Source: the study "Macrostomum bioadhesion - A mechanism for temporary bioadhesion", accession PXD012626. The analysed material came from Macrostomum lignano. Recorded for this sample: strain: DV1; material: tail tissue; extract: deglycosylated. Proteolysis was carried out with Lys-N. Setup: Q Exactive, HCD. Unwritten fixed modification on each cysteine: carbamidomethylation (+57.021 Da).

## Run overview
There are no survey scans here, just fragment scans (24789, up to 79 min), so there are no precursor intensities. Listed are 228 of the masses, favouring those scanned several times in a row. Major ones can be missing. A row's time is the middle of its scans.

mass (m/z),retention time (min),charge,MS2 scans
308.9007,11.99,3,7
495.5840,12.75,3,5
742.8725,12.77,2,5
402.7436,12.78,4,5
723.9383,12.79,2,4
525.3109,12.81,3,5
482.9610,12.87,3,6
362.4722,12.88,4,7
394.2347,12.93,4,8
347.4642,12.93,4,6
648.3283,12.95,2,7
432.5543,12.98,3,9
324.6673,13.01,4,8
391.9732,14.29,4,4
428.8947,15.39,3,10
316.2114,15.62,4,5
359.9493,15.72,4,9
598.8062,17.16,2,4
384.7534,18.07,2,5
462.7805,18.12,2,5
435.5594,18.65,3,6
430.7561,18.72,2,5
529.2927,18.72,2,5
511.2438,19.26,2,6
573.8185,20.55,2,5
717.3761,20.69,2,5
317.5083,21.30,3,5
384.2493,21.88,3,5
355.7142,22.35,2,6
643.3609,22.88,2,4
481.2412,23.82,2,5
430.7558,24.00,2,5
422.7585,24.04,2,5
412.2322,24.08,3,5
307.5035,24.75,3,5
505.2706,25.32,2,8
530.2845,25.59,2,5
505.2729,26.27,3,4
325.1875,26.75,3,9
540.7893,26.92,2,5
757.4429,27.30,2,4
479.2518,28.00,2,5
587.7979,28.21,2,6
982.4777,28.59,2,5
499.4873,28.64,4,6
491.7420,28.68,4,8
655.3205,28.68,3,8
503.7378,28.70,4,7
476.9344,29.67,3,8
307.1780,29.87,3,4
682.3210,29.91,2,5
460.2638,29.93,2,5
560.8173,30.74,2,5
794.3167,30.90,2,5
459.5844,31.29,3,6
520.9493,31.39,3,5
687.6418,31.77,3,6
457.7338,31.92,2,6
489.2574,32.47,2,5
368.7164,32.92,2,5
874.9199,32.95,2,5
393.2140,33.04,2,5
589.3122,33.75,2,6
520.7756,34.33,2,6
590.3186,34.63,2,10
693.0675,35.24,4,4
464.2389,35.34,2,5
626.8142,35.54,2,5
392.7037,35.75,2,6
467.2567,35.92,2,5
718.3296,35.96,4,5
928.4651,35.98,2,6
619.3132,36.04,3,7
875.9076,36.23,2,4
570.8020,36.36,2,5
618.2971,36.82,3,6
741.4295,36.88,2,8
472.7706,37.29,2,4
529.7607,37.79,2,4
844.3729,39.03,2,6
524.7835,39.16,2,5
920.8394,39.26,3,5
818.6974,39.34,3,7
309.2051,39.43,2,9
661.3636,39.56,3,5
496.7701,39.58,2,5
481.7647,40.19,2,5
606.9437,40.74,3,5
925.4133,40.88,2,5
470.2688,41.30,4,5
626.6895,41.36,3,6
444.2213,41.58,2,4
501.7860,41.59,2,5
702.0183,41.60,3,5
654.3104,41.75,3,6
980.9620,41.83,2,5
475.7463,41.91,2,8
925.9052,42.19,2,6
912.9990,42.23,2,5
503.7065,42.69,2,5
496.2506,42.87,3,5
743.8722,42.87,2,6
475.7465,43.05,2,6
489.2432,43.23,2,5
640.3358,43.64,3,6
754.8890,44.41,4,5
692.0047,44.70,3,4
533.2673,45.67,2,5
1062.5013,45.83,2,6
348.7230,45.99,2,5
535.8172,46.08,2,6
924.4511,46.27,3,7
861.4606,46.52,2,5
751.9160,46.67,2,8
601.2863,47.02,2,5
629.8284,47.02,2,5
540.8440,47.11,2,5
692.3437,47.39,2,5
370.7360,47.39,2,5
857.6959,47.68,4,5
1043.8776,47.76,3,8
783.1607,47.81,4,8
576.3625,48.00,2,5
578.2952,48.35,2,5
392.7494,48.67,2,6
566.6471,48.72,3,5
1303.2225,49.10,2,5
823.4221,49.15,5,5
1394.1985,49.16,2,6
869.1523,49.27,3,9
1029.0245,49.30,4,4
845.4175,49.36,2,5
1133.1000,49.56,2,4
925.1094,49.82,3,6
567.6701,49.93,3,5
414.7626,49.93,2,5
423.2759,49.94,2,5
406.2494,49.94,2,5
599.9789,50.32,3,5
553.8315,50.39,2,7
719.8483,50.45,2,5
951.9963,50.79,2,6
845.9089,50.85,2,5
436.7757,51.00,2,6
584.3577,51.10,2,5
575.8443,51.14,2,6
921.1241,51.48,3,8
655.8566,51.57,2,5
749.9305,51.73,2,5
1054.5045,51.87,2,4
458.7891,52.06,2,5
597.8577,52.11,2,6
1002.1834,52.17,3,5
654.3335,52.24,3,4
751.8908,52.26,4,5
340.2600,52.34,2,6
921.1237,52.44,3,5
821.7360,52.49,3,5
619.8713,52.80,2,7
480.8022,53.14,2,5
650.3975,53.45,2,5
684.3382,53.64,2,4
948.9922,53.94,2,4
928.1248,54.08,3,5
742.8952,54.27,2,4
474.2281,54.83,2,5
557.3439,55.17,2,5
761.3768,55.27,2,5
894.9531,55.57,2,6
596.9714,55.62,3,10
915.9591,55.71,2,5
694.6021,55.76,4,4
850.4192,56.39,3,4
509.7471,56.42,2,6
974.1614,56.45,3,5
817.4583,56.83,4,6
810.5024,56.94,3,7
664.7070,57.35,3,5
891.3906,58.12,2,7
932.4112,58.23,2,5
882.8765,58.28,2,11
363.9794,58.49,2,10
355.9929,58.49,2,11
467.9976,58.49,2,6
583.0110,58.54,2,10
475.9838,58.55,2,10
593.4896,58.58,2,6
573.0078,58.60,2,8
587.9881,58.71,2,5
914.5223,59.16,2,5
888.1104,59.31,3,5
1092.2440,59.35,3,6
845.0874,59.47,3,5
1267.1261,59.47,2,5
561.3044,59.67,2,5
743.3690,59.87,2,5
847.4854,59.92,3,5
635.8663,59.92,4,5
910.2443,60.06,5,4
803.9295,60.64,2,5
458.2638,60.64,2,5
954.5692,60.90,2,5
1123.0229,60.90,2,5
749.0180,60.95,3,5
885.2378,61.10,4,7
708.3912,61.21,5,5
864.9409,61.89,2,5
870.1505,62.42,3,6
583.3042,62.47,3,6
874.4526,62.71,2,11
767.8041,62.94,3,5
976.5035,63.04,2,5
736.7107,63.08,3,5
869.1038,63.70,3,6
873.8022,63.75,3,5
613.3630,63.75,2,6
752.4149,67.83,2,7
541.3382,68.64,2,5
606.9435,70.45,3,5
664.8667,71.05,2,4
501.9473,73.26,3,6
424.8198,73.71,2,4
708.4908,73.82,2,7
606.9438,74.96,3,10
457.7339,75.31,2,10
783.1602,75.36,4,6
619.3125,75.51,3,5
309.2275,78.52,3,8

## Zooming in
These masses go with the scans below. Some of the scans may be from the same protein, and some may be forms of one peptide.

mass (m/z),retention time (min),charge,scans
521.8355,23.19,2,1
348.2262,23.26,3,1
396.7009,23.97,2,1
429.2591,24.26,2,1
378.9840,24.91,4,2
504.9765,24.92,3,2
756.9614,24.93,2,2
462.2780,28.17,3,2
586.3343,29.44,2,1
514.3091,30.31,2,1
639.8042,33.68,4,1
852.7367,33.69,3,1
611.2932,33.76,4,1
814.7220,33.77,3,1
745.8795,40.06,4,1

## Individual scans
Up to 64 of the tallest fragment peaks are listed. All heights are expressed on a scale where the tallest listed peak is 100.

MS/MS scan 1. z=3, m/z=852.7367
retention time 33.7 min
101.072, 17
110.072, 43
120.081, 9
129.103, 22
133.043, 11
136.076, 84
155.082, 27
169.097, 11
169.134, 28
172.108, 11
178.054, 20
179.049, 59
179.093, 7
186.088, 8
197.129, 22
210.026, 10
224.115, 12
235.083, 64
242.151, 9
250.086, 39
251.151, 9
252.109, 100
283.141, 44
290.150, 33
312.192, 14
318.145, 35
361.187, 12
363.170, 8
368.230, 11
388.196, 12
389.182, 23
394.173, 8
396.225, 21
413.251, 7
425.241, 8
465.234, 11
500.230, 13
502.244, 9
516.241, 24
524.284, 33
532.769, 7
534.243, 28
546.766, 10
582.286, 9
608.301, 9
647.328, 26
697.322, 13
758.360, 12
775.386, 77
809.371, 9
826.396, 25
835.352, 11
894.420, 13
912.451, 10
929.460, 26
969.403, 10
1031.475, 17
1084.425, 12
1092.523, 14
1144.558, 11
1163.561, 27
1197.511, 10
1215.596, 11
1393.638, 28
Candidates:
1. NHPGQIQPGYAPVLDCHTAHIAC - 99%
Source protein: Elongation factor 1-alpha (A0A1I8GGZ6)
Peak annotations:
immonium Q	101.072
immonium H	110.072
immonium C(cam)	133.043
immonium Y	136.076
internal PG	155.082
internal AP	169.097
internal PV-CO	169.134
y1+	179.049
internal GQ	186.088
internal PV	197.129
a2+	224.115
b2-NH3+	235.083
internal QI	242.151
y2+	250.086
internal HI	251.151
b2+	252.109
internal PGQ	283.141
internal PGY	318.145
y3+	363.170
b7++	388.196
internal PGYA	389.182
internal PGQI	396.225
internal PVLD	425.241
b9++	465.234
y4+	500.230
internal PGQIQ	524.284
b5+	534.243
b10++	546.766
b11++	582.286
b6+	647.328
y12++	697.322
b7-NH3+	758.360
b7+	775.386
y7+	809.371
b9+	929.460
y8+	969.403
y9+	1084.425
b10+	1092.523
b11+	1163.561
y10+	1197.511
y12+	1393.638

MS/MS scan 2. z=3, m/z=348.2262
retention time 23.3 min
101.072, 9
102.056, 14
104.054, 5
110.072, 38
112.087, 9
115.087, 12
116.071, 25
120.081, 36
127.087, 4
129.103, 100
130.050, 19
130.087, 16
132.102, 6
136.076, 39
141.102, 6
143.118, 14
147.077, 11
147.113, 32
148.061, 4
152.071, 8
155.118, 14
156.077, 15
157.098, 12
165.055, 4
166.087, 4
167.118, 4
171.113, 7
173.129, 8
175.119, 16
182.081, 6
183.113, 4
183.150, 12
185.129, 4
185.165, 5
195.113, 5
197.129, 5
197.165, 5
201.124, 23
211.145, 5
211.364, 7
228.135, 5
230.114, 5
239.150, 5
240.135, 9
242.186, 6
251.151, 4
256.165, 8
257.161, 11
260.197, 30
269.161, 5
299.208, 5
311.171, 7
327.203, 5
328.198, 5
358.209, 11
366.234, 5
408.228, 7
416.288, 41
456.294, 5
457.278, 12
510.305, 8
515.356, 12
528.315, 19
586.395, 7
Candidates:
1. KQTVAVGVIK - 99%
Source protein: Elongation factor 1-alpha (A0A1I8GGZ6)
Peak annotations:
immonium Q	101.072
y1-H2O+	129.103
y1-NH3+	130.087
y1+	147.113
internal AVG	228.135
b2-H2O+	239.150
b2-NH3+	240.135
y2-H2O+	242.186
internal VGV	256.165
b2+	257.161
y2+	260.197
internal VAVG	327.203
b3+	358.209
y4+	416.288
b4+	457.278
b5-H2O+	510.305
y5+	515.356
b5+	528.315
y6+	586.395

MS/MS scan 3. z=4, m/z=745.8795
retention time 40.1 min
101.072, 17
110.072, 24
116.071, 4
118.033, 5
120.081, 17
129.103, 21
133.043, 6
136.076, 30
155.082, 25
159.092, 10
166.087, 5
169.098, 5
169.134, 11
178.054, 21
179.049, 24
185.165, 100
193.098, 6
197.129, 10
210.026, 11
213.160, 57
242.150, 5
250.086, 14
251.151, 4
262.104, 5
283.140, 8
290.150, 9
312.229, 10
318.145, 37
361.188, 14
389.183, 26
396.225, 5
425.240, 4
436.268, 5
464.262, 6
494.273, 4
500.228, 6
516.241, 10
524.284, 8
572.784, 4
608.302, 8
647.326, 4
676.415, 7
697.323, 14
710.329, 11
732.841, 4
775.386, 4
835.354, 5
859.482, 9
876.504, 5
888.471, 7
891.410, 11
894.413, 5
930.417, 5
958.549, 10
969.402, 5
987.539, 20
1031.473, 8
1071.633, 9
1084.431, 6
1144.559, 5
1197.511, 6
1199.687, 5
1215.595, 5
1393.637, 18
Compared with scan 1, this peptide measures about 424.30 Da heavier. The peaks in common include scan 1's y1+, y2+, y4+, y8+, y9+, y10+, y12+ and y12++. Moved by the same mass: scan 1's b2+ to 676.415 (b6+ here), b5+ to 958.549 (b9+ here), b6+ to 1071.633 (b10+ here), b7+ to 1199.687 (b11+ here).
Candidates:
1. VIVLNHPGQIQPGYAPVLDCHTAHIAC - 99%
Source protein: Elongation factor 1-alpha (A0A1I8GGZ6)
Peak annotations:
immonium Q	101.072
immonium H	110.072
immonium C(cam)	133.043
immonium Y	136.076
internal PG	155.082
internal AP	169.098
internal PV-CO	169.134
y1+	179.049
a2+	185.165
internal PV	197.129
b2+	213.160
internal QI	242.150
y2+	250.086
internal HI	251.151
internal PGQ	283.140
b3+	312.229
internal PGY	318.145
internal PGYA	389.183
internal PGQI	396.225
internal PVLD	425.240
internal VLNH	464.262
y4+	500.228
internal PGQIQ	524.284
b6+	676.415
y12++	697.323
y13++	732.841
y16++	891.410
b9+	958.549
y8+	969.402
b10+	1071.633
y9+	1084.431
y10+	1197.511
b11+	1199.687
y12+	1393.637

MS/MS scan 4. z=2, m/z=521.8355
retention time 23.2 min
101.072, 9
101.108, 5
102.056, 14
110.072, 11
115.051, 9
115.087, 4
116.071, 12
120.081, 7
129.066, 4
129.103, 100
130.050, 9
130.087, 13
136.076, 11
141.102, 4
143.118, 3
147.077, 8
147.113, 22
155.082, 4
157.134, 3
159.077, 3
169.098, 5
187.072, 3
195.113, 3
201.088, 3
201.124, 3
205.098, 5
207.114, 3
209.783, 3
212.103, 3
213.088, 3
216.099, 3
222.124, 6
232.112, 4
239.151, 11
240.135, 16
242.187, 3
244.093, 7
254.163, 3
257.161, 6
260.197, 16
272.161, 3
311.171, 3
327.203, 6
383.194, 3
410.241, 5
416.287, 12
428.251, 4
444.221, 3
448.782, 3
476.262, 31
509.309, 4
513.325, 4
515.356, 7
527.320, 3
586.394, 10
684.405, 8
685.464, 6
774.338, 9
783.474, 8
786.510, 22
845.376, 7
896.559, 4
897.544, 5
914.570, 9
The same neutral mass as scan 2, in a different charge state and at about the same time. The peaks in common include that scan's b2+, y1+, y2+, y4+, y5+ and y6+.
Candidates:
1. KQTVAVGVIK - 99%
Source protein: Elongation factor 1-alpha (A0A1I8GGZ6)
Peak annotations:
immonium Q	101.072
a1+	101.108
y1-H2O+	129.103
y1-NH3+	130.087
y1+	147.113
b2-H2O+	239.151
b2-NH3+	240.135
y2-H2O+	242.187
b2+	257.161
y2+	260.197
internal TVA	272.161
internal VAVG	327.203
y4+	416.287
b9++	448.782
p-NH3++	513.325
y5+	515.356
y6+	586.394
b7+	684.405
y7+	685.464
b8+	783.474
y8+	786.510
b9+	896.559
y9-NH3+	897.544
y9+	914.570

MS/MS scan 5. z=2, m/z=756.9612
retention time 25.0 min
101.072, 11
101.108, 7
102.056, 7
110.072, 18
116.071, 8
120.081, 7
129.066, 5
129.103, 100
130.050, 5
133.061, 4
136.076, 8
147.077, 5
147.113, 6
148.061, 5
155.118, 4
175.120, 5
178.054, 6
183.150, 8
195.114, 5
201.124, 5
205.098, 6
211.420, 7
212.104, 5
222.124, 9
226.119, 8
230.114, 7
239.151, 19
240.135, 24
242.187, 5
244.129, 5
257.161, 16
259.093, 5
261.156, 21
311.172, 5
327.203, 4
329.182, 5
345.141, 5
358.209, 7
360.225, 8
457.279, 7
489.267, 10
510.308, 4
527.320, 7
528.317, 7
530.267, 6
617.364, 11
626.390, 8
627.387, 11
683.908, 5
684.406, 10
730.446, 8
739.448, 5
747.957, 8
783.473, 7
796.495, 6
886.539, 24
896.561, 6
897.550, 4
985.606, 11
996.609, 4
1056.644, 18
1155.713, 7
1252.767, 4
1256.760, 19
Relative to scan 2, this peptide measures about 470.25 Da heavier. The peaks in common include that scan's b2+, b3+, b4+, b5+ and y1+. Moved by the same mass: that scan's y2+ to 730.446 (y6+ here), y4+ to 886.539 (y8+ here), y5+ to 985.606 (y9+ here), y6+ to 1056.644 (y10+ here).
Candidates:
1. KQTVAVGVIKEVNK - 99%
Source protein: Elongation factor 1-alpha (A0A1I8GGZ6)
Peak annotations:
immonium Q	101.072
a1+	101.108
immonium E	102.056
y1-H2O+	129.103
y1+	147.113
internal TV	201.124
internal QT-H2O	212.104
internal QT	230.114
b2-H2O+	239.151
b2-NH3+	240.135
internal IK	242.187
y2-NH3+	244.129
b2+	257.161
y2+	261.156
internal QTV-H2O	311.172
internal VAVG	327.203
internal QTV	329.182
b3+	358.209
y3+	360.225
b4+	457.279
y4+	489.267
b5-H2O+	510.308
b5+	528.317
y5+	617.364
b6+	627.387
b13++	683.908
b7+	684.406
y6+	730.446
p-H2O++	747.957
b8+	783.473
y8+	886.539
b9+	896.561
y9+	985.606
y10+	1056.644
y11+	1155.713
b12+	1252.767
y12+	1256.760

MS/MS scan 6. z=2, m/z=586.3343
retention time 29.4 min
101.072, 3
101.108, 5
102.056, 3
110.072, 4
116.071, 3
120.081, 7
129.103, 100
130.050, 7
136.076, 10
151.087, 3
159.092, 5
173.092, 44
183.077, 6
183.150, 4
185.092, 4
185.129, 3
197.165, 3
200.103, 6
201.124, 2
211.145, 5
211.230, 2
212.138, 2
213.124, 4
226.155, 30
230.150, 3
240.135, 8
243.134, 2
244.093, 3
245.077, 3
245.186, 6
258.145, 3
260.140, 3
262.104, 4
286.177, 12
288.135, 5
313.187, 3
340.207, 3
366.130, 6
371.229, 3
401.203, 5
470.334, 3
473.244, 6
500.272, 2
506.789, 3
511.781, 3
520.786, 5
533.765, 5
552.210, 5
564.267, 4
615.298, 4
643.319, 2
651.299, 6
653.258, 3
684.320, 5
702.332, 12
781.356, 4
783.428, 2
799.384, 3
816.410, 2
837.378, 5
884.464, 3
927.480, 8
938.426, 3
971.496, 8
Candidates:
1. KELEDSPKIL - 99%
Source protein: Elongation factor 1-alpha (A0A1I8GGZ6)
Peak annotations:
a1+	101.108
immonium E	102.056
a2+	230.150
b2-H2O+	240.135
y2+	245.186
b2+	258.145
b3+	371.229
y4+	470.334
b4+	500.272
b9-H2O++	511.781
b9++	520.786
b5+	615.298
b6-H2O+	684.320
b6+	702.332
y7-H2O+	783.428
b7+	799.384
b8+	927.480

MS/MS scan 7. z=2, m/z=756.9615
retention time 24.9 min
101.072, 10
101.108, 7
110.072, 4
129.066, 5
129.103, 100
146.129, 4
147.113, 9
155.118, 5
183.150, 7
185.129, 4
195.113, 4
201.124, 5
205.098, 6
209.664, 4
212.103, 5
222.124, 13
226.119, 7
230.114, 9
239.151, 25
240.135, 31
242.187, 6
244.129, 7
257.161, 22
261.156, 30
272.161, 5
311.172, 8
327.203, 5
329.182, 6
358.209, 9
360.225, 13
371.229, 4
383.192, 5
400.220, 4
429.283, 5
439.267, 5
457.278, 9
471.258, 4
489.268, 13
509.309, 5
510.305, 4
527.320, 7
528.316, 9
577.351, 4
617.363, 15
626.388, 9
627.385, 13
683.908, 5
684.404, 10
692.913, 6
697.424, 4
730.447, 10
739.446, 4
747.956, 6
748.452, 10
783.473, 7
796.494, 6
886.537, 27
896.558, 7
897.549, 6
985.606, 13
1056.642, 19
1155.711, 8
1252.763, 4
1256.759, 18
Same precursor as scan 5 and at about the same time. Recurring here: scan 5's y4+, y5+, y6+, y8+, y9+, y10+, y11+ and y12+.
Candidates:
1. KQTVAVGVIKEVNK - 99%
Source protein: Elongation factor 1-alpha (A0A1I8GGZ6)
Peak annotations:
immonium Q	101.072
a1+	101.108
y1-H2O+	129.103
y1+	147.113
internal TV	201.124
internal QT-H2O	212.103
internal QT	230.114
b2-H2O+	239.151
b2-NH3+	240.135
internal IK	242.187
y2-NH3+	244.129
b2+	257.161
y2+	261.156
internal TVA	272.161
internal QTV-H2O	311.172
internal VAVG	327.203
internal QTV	329.182
b3+	358.209
y3+	360.225
internal IKE	371.229
internal QTVA	400.220
a4+	429.283
b4-H2O+	439.267
b4+	457.278
y4-H2O+	471.258
y4+	489.268
b5-H2O+	510.305
b5+	528.316
b11++	577.351
y5+	617.363
b6+	627.385
b13++	683.908
b7+	684.404
y13++	692.913
y6+	730.447
p-H2O++	747.956
p-NH3++	748.452
b8+	783.473
y8+	886.537
b9+	896.558
y9+	985.606
y10+	1056.642
y11+	1155.711
b12+	1252.763
y12+	1256.759

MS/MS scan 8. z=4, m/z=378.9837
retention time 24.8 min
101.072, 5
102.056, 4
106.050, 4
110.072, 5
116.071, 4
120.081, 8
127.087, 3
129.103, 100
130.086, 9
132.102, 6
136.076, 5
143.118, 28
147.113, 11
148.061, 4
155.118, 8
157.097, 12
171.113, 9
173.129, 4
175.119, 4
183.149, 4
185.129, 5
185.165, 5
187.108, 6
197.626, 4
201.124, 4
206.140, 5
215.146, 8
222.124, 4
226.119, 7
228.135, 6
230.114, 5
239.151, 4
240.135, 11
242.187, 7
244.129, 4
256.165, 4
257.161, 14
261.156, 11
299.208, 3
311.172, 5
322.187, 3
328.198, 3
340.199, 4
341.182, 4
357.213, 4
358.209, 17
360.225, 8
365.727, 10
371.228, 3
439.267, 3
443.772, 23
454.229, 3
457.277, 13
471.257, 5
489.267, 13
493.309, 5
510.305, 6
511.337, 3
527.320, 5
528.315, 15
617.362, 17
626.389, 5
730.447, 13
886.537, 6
The same neutral mass as scan 5, at another charge and at about the same time. Recurring here: scan 5's b5+, y1+, y2+, y3+, y4+, y5+, y6+ and y8+.
Candidates:
1. KQTVAVGVIKEVNK - 99%
Source protein: Elongation factor 1-alpha (A0A1I8GGZ6)
Peak annotations:
immonium Q	101.072
immonium E	102.056
b2-H2O++	120.081
y1-H2O+	129.103
y1-NH3+	130.086
internal VA-CO	143.118
y1+	147.113
internal VG	157.097
internal VA	171.113
internal TV-CO	173.129
internal TV	201.124
internal AVG	228.135
internal QT	230.114
b2-H2O+	239.151
b2-NH3+	240.135
internal IK	242.187
y2-NH3+	244.129
internal VGV	256.165
b2+	257.161
y2+	261.156
b3-H2O+	340.199
b3-NH3+	341.182
y6-NH3++	357.213
b3+	358.209
y3+	360.225
y6++	365.727
internal IKE	371.228
b4-H2O+	439.267
y8++	443.772
b4+	457.277
y4-H2O+	471.257
y4+	489.267
y9++	493.309
b5-H2O+	510.305
b5+	528.315
y5+	617.362
y6+	730.447
y8+	886.537

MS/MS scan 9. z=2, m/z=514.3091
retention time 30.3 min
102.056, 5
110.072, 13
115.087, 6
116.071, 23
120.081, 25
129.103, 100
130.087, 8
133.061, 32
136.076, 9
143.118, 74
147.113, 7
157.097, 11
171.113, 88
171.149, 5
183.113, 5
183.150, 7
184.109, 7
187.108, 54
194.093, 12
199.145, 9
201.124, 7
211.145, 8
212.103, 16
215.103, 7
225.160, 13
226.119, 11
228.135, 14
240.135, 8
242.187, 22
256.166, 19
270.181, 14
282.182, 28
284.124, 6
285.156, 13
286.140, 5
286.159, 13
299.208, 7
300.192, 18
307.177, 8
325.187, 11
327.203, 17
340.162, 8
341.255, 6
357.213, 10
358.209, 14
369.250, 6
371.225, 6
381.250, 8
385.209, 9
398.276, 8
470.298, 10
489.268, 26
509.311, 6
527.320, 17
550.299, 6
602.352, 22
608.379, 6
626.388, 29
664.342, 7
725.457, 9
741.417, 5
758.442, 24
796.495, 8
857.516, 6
Candidates:
1. VAVGVIKEVN - 90%
Source protein: Elongation factor 1-alpha (A0A1I8GGZ6)
Peak annotations:
immonium E	102.056
y1+	133.061
a2+	143.118
b2+	171.113
y2-NH3+	215.103
internal AVG	228.135
a3+	242.187
internal VGV	256.166
b3+	270.181
a4+	299.208
b4+	327.203
internal VIK	341.255
internal KEV	357.213
internal VGVI	369.250
internal GVIK	398.276
internal VIKE	470.298
y4+	489.268
y5+	602.352
y7-NH3+	741.417
y7+	758.442
b8+	796.495
y8+	857.516

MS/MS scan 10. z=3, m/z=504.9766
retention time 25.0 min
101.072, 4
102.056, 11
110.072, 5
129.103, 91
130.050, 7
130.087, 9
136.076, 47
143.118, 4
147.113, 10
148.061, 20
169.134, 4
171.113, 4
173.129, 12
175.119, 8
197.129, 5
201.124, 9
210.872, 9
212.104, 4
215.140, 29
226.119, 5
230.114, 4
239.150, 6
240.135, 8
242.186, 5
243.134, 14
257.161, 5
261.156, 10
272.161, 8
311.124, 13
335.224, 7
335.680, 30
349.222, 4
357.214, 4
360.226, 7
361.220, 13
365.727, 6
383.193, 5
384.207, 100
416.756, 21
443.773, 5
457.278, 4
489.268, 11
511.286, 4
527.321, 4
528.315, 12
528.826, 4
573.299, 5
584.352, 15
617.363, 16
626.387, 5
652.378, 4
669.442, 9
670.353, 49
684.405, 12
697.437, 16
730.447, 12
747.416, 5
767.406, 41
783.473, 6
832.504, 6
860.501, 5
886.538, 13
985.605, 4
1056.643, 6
Same neutral mass as scan 5, in a different charge state and at about the same time. The peaks in common include that scan's y2+, y3+, y4+, y5+, y6+, y8+, y9+ and y10+.
Candidates:
1. KQTVAVGVIKEVNK - 99%
Source protein: Elongation factor 1-alpha (A0A1I8GGZ6)
Peak annotations:
immonium Q	101.072
immonium E	102.056
y1-H2O+	129.103
y1-NH3+	130.087
y1+	147.113
b2-H2O+	239.150
b2-NH3+	240.135
b2+	257.161
y2+	261.156
internal TVA	272.161
y6-NH3++	357.214
y3+	360.226
y6++	365.727
y8++	443.773
b4+	457.278
y4+	489.268
b5-NH3+	511.286
b5+	528.315
y10++	528.826
y5+	617.363
b7+	684.405
y6+	730.447
b8+	783.473
y8+	886.538
y9+	985.605
y10+	1056.643

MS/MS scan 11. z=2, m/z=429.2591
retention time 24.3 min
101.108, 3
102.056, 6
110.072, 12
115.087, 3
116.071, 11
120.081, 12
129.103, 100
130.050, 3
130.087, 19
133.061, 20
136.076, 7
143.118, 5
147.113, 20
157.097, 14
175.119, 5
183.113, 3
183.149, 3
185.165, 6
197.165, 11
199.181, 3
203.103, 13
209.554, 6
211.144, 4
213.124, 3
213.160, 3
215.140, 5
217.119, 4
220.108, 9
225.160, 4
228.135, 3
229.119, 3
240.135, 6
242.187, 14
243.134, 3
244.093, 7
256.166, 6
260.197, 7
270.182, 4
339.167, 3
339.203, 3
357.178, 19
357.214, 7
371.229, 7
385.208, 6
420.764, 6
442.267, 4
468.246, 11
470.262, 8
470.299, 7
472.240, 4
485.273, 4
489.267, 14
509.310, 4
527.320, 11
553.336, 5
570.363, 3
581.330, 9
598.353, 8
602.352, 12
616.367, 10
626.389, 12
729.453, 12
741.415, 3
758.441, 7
Compared with scan 9, this peptide measures about 170.10 Da lighter. Recurring here: scan 9's y1+, y4+, y5+ and y7+. Moved by the same mass: that scan's b4+ to 157.097 (b2+ here), b8+ to 626.389 (b6+ here).
Candidates:
1. VGVIKEVN - 99%
Source protein: Elongation factor 1-alpha (A0A1I8GGZ6)
Peak annotations:
immonium K	101.108
immonium E	102.056
a2+	129.103
y1+	133.061
b2+	157.097
b3+	256.166
internal GVI	270.182
internal KEV-H2O	339.203
internal KEV	357.214
internal IKE	371.229
internal VIKE	470.299
y4-NH3+	472.240
y4+	489.267
y5+	602.352
b6+	626.389
y7-NH3+	741.415
y7+	758.441

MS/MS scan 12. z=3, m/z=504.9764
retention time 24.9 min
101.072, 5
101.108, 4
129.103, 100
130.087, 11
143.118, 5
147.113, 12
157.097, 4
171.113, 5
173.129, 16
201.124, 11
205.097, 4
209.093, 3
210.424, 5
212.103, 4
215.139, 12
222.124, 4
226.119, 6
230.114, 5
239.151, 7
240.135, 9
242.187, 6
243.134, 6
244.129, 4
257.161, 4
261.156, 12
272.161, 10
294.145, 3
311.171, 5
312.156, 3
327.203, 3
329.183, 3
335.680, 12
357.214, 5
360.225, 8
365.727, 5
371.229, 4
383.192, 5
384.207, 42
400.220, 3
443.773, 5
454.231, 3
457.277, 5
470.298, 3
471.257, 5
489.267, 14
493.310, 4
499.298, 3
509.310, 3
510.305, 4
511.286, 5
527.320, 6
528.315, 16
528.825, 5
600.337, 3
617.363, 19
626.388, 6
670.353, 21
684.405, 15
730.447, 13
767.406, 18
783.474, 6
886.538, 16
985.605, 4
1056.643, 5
The same neutral mass as scan 5, at another charge and at about the same time. The peaks in common include scan 5's y2+, y3+, y4+, y5+, y6+, y8+, y9+ and y10+.
Candidates:
1. KQTVAVGVIKEVNK - 99%
Source protein: Elongation factor 1-alpha (A0A1I8GGZ6)
Peak annotations:
immonium Q	101.072
a1+	101.108
y1-H2O+	129.103
y1-NH3+	130.087
y1+	147.113
b2-H2O+	239.151
b2-NH3+	240.135
y2-NH3+	244.129
b2+	257.161
y2+	261.156
internal TVA	272.161
internal QTV-H2O	311.171
internal VAVG	327.203
internal QTV	329.183
y6-NH3++	357.214
y3+	360.225
y6++	365.727
internal IKE	371.229
internal QTVA	400.220
y8++	443.773
b4+	457.277
internal VIKE	470.298
y4-H2O+	471.257
y4+	489.267
y9++	493.310
p-NH3+++	499.298
b5-H2O+	510.305
b5-NH3+	511.286
b5+	528.315
y10++	528.825
y5-NH3+	600.337
y5+	617.363
b7+	684.405
y6+	730.447
b8+	783.474
y8+	886.538
y9+	985.605
y10+	1056.643

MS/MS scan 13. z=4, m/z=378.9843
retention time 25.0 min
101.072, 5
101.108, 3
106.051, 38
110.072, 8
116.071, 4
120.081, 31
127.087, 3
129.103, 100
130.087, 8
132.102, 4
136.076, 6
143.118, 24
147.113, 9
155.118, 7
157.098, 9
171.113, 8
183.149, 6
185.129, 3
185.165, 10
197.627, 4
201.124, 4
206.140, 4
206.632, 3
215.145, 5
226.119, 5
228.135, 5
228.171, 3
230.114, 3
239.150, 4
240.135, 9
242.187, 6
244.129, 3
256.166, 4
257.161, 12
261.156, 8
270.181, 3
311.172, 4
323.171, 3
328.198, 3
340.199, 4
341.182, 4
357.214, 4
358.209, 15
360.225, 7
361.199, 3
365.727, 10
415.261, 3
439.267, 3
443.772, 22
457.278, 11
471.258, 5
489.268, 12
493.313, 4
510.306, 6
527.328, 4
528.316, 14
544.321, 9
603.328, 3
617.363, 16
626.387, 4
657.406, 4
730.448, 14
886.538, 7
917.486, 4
Same neutral mass as scan 10, at another charge and at about the same time. Shared peaks include that scan's y2+, y3+, y4+, y5+, y6+, y6++, y8+ and y8++.
Candidates:
1. KQTVAVGVIKEVNK - 99%
Source protein: Elongation factor 1-alpha (A0A1I8GGZ6)
Peak annotations:
immonium Q	101.072
a1+	101.108
y1-H2O+	129.103
y1-NH3+	130.087
y1+	147.113
internal AVG	228.135
b2-H2O+	239.150
b2-NH3+	240.135
y2-NH3+	244.129
internal VGV	256.166
b2+	257.161
y2+	261.156
internal VAV	270.181
b3-H2O+	340.199
b3-NH3+	341.182
y6-NH3++	357.214
b3+	358.209
y3+	360.225
y6++	365.727
y7++	415.261
b4-H2O+	439.267
y8++	443.772
b4+	457.278
y4-H2O+	471.258
y4+	489.268
b5-H2O+	510.306
b5+	528.316
y5+	617.363
y6+	730.448
y8+	886.538

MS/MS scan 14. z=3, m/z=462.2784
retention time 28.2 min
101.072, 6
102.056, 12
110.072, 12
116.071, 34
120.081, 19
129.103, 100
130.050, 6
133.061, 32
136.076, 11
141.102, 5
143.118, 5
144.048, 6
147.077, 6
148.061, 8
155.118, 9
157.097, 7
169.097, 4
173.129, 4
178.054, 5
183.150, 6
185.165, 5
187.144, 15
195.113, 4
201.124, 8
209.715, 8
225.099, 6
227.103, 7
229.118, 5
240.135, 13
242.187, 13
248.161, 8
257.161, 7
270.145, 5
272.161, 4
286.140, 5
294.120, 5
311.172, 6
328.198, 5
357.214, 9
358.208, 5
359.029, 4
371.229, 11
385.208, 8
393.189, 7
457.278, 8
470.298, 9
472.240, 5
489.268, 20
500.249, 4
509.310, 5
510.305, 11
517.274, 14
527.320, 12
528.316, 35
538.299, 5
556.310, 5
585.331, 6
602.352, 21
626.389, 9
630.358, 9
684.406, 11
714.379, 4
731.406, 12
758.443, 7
Relative to scan 8, this peptide measures about 128.09 Da lighter. Shared peaks include scan 8's b2+, b3+, b4+ and b5+. Moved by the same mass: that scan's y2+ to 133.061 (y1+ here), y5+ to 489.268 (y4+ here), y6+ to 602.352 (y5+ here), y8+ to 758.443 (y7+ here).
Candidates:
1. KQTVAVGVIKEVN - 99%
Source protein: Elongation factor 1-alpha (A0A1I8GGZ6)
Peak annotations:
immonium Q	101.072
immonium E	102.056
y1+	133.061
b2-NH3+	240.135
b2+	257.161
internal TVA	272.161
internal KEV	357.214
b3+	358.208
internal IKE	371.229
b4+	457.278
internal VIKE	470.298
y4-NH3+	472.240
y4+	489.268
b5-H2O+	510.305
b5+	528.316
y5-NH3+	585.331
y5+	602.352
b7+	684.406
y7+	758.443

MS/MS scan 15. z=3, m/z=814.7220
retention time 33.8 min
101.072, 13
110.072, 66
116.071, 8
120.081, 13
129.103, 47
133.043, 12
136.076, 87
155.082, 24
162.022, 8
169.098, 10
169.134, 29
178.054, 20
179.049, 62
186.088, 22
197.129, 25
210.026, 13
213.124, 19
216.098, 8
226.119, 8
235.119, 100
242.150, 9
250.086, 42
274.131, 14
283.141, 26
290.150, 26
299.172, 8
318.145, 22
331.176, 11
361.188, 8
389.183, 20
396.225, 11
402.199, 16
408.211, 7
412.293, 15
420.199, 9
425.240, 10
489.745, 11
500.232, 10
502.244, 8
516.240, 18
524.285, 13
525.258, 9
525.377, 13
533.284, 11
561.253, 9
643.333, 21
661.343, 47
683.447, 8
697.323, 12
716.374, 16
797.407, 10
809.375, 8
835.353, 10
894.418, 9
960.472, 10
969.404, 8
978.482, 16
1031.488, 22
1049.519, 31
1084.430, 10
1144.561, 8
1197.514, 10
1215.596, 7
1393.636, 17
Compared with scan 1, this peptide measures about 114.04 Da lighter. Shared peaks include scan 1's y2+, y4+, y7+, y8+, y9+, y10+, y12+ and y12++. Shifted by that mass, divided by the ion's charge: scan 1's b5+ to 420.199 (b4+ here), b6+ to 533.284 (b5+ here), b7+ to 661.343 (b6+ here), b7++ to 331.176 (b6++ here), b9++ to 408.211 (b8++ here).
Candidates:
1. HPGQIQPGYAPVLDCHTAHIAC - 99%
Source protein: Elongation factor 1-alpha (A0A1I8GGZ6)
Peak annotations:
immonium Q	101.072
immonium H	110.072
immonium C(cam)	133.043
immonium Y	136.076
internal PG	155.082
internal AP	169.098
internal PV-CO	169.134
y1+	179.049
internal GQ	186.088
internal PV	197.129
internal QP	226.119
b2+	235.119
internal QI	242.150
y2+	250.086
b3-H2O+	274.131
internal PGQ	283.141
internal GQI	299.172
internal PGY	318.145
b6++	331.176
internal PGYA	389.183
internal PGQI	396.225
b8++	408.211
b4+	420.199
internal PVLD	425.240
b9++	489.745
y4+	500.232
internal PGQIQ	524.285
b10++	525.258
b5+	533.284
b6-H2O+	643.333
b6+	661.343
y12++	697.323
b8-H2O+	797.407
y7+	809.375
b9-H2O+	960.472
y8+	969.404
b9+	978.482
b10+	1049.519
y9+	1084.430
y10+	1197.514
y12+	1393.636

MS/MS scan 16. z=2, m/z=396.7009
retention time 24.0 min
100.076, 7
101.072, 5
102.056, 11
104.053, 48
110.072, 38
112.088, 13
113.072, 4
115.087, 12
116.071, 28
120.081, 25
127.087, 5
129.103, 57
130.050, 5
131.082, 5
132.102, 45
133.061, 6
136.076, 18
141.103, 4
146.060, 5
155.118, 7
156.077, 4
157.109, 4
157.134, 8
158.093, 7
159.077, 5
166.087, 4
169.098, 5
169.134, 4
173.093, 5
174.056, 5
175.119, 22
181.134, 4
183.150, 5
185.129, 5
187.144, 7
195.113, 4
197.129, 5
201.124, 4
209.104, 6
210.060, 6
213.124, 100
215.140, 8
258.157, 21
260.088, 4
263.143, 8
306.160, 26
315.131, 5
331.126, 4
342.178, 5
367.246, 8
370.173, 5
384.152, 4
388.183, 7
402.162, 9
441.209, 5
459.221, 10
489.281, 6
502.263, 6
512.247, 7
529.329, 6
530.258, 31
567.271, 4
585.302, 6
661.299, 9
Candidates:
1. KSGDAAMI - 85%
Source protein: Elongation factor 1-alpha (A0A1I8GGZ6)
Peak annotations:
immonium M	104.053
y1+	132.102
internal SGD	260.088
y2+	263.143
internal GDAA	315.131
internal SGDA	331.126
b4-H2O+	370.173
b4+	388.183
b5-H2O+	441.209
b5+	459.221
a6+	502.263
b6-H2O+	512.247
b6+	530.258
b7+	661.299

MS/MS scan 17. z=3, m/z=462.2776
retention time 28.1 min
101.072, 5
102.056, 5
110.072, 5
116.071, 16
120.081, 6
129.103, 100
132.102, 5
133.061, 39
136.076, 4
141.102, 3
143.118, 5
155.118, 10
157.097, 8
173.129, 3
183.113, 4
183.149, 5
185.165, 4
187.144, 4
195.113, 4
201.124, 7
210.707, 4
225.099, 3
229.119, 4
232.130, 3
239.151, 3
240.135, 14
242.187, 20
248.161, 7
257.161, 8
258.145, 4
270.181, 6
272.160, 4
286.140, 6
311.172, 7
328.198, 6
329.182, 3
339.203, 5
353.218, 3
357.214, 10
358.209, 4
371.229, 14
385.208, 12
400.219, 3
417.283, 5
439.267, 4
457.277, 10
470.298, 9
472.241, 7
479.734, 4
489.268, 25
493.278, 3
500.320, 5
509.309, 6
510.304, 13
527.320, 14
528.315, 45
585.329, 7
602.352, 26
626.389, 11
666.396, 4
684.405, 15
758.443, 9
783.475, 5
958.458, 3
Same precursor as scan 14 and at about the same time. Shared peaks include scan 14's b3+, b4+, b5+, b7+, y1+, y4+, y5+ and y7+.
Candidates:
1. KQTVAVGVIKEVN - 99%
Source protein: Elongation factor 1-alpha (A0A1I8GGZ6)
Peak annotations:
immonium Q	101.072
immonium E	102.056
b2-H2O++	120.081
y1+	133.061
y2+	232.130
b2-H2O+	239.151
b2-NH3+	240.135
b2+	257.161
internal VAV	270.181
internal TVA	272.160
internal QTV-H2O	311.172
internal QTV	329.182
internal KEV-H2O	339.203
internal IKE-H2O	353.218
internal KEV	357.214
b3+	358.209
internal IKE	371.229
internal QTVA	400.219
b4-H2O+	439.267
b4+	457.277
internal VIKE	470.298
y4-NH3+	472.241
y4+	489.268
a5+	500.320
b5-H2O+	510.304
b5+	528.315
y5-NH3+	585.329
y5+	602.352
b7-H2O+	666.396
b7+	684.405
y7+	758.443
b8+	783.475

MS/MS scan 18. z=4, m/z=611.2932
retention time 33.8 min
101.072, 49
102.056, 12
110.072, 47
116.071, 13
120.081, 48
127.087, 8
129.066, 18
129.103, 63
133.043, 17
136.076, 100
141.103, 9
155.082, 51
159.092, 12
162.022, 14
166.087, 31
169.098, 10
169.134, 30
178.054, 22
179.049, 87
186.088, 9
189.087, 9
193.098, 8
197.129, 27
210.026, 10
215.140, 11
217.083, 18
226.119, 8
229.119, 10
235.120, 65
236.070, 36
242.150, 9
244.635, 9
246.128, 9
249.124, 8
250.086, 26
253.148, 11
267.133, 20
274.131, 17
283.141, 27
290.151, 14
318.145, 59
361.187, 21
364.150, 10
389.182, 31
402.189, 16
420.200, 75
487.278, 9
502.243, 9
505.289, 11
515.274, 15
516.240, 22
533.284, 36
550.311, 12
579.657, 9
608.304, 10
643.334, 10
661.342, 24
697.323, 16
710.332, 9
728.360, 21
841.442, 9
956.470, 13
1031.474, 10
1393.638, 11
The same neutral mass as scan 15, in a different charge state and at about the same time. The peaks in common include that scan's b2+, b4+, b5+, b6+, y1+, y2+, y12+ and y12++.
Candidates:
1. HPGQIQPGYAPVLDCHTAHIAC - 90%
Source protein: Elongation factor 1-alpha (A0A1I8GGZ6)
Peak annotations:
immonium Q	101.072
immonium H	110.072
immonium C(cam)	133.043
immonium Y	136.076
y1+	179.049
b2+	235.120
y2+	250.086
b3-H2O+	274.131
internal PGQ	283.141
internal PGY	318.145
internal PGYA	389.182
b4-H2O+	402.189
b4+	420.200
a5+	505.289
b5-H2O+	515.274
b5+	533.284
b6-H2O+	643.334
b6+	661.342
y12++	697.323
y12+	1393.638

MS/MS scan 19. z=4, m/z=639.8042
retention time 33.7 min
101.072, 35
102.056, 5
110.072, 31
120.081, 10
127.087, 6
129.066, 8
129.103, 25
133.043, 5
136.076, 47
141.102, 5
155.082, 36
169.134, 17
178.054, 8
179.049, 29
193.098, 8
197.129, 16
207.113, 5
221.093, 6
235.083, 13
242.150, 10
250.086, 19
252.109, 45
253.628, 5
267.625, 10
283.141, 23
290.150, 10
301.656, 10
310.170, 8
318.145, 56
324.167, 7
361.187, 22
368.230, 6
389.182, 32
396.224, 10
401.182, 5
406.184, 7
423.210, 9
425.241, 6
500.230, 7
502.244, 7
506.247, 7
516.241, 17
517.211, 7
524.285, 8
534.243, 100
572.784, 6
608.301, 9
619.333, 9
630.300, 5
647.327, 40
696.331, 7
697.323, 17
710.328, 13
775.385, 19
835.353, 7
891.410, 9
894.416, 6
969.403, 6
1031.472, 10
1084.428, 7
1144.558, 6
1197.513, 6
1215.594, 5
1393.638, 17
Same neutral mass as scan 1, at another charge and at about the same time. The peaks in common include scan 1's y1+, y2+, y4+, y8+, y9+, y10+, y12+ and y12++.
Candidates:
1. NHPGQIQPGYAPVLDCHTAHIAC - 99%
Source protein: Elongation factor 1-alpha (A0A1I8GGZ6)
Peak annotations:
immonium Q	101.072
immonium H	110.072
internal PG-CO	127.087
immonium C(cam)	133.043
immonium Y	136.076
internal PG	155.082
internal PV-CO	169.134
y1+	179.049
internal GY-CO	193.098
internal PV	197.129
internal GY	221.093
b2-NH3+	235.083
internal QI	242.150
y2+	250.086
b2+	252.109
b5++	267.625
internal PGQ	283.141
internal PGY	318.145
b6++	324.167
internal PGYA	389.182
internal PGQI	396.224
b4+	406.184
internal PVLD	425.241
y4+	500.230
a5+	506.247
b5-NH3+	517.211
internal PGQIQ	524.285
b5+	534.243
a6+	619.333
b6-NH3+	630.300
b6+	647.327
y12++	697.323
b7+	775.385
y16++	891.410
y8+	969.403
y9+	1084.428
y10+	1197.513
y12+	1393.638

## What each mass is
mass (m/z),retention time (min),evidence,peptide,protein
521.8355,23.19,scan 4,KQTVAVGVIK,Elongation factor 1-alpha (A0A1I8GGZ6)
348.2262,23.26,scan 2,KQTVAVGVIK,Elongation factor 1-alpha (A0A1I8GGZ6)
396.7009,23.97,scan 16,KSGDAAMI,Elongation factor 1-alpha (A0A1I8GGZ6)
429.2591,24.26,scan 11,VGVIKEVN,Elongation factor 1-alpha (A0A1I8GGZ6)
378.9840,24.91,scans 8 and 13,KQTVAVGVIKEVNK,Elongation factor 1-alpha (A0A1I8GGZ6)
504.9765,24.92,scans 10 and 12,KQTVAVGVIKEVNK,Elongation factor 1-alpha (A0A1I8GGZ6)
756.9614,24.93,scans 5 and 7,KQTVAVGVIKEVNK,Elongation factor 1-alpha (A0A1I8GGZ6)
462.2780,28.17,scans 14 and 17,KQTVAVGVIKEVN,Elongation factor 1-alpha (A0A1I8GGZ6)
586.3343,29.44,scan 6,KELEDSPKIL,Elongation factor 1-alpha (A0A1I8GGZ6)
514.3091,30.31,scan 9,VAVGVIKEVN,Elongation factor 1-alpha (A0A1I8GGZ6)
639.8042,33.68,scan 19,NHPGQIQPGYAPVLDCHTAHIAC,Elongation factor 1-alpha (A0A1I8GGZ6)
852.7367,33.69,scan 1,NHPGQIQPGYAPVLDCHTAHIAC,Elongation factor 1-alpha (A0A1I8GGZ6)
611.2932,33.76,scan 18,HPGQIQPGYAPVLDCHTAHIAC,Elongation factor 1-alpha (A0A1I8GGZ6)
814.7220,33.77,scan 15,HPGQIQPGYAPVLDCHTAHIAC,Elongation factor 1-alpha (A0A1I8GGZ6)
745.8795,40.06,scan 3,VIVLNHPGQIQPGYAPVLDCHTAHIAC,Elongation factor 1-alpha (A0A1I8GGZ6)

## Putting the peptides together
- Scans 1, 2, 3, 4, 5, 6, 7, 8, 9, 10, 11, 12, 13, 14, 15, 16, 17, 18 and 19: 10 peptides of Elongation factor 1-alpha (A0A1I8GGZ6). These scans cover residues 351-377, 392-409 and 437-450 of its 961 residues.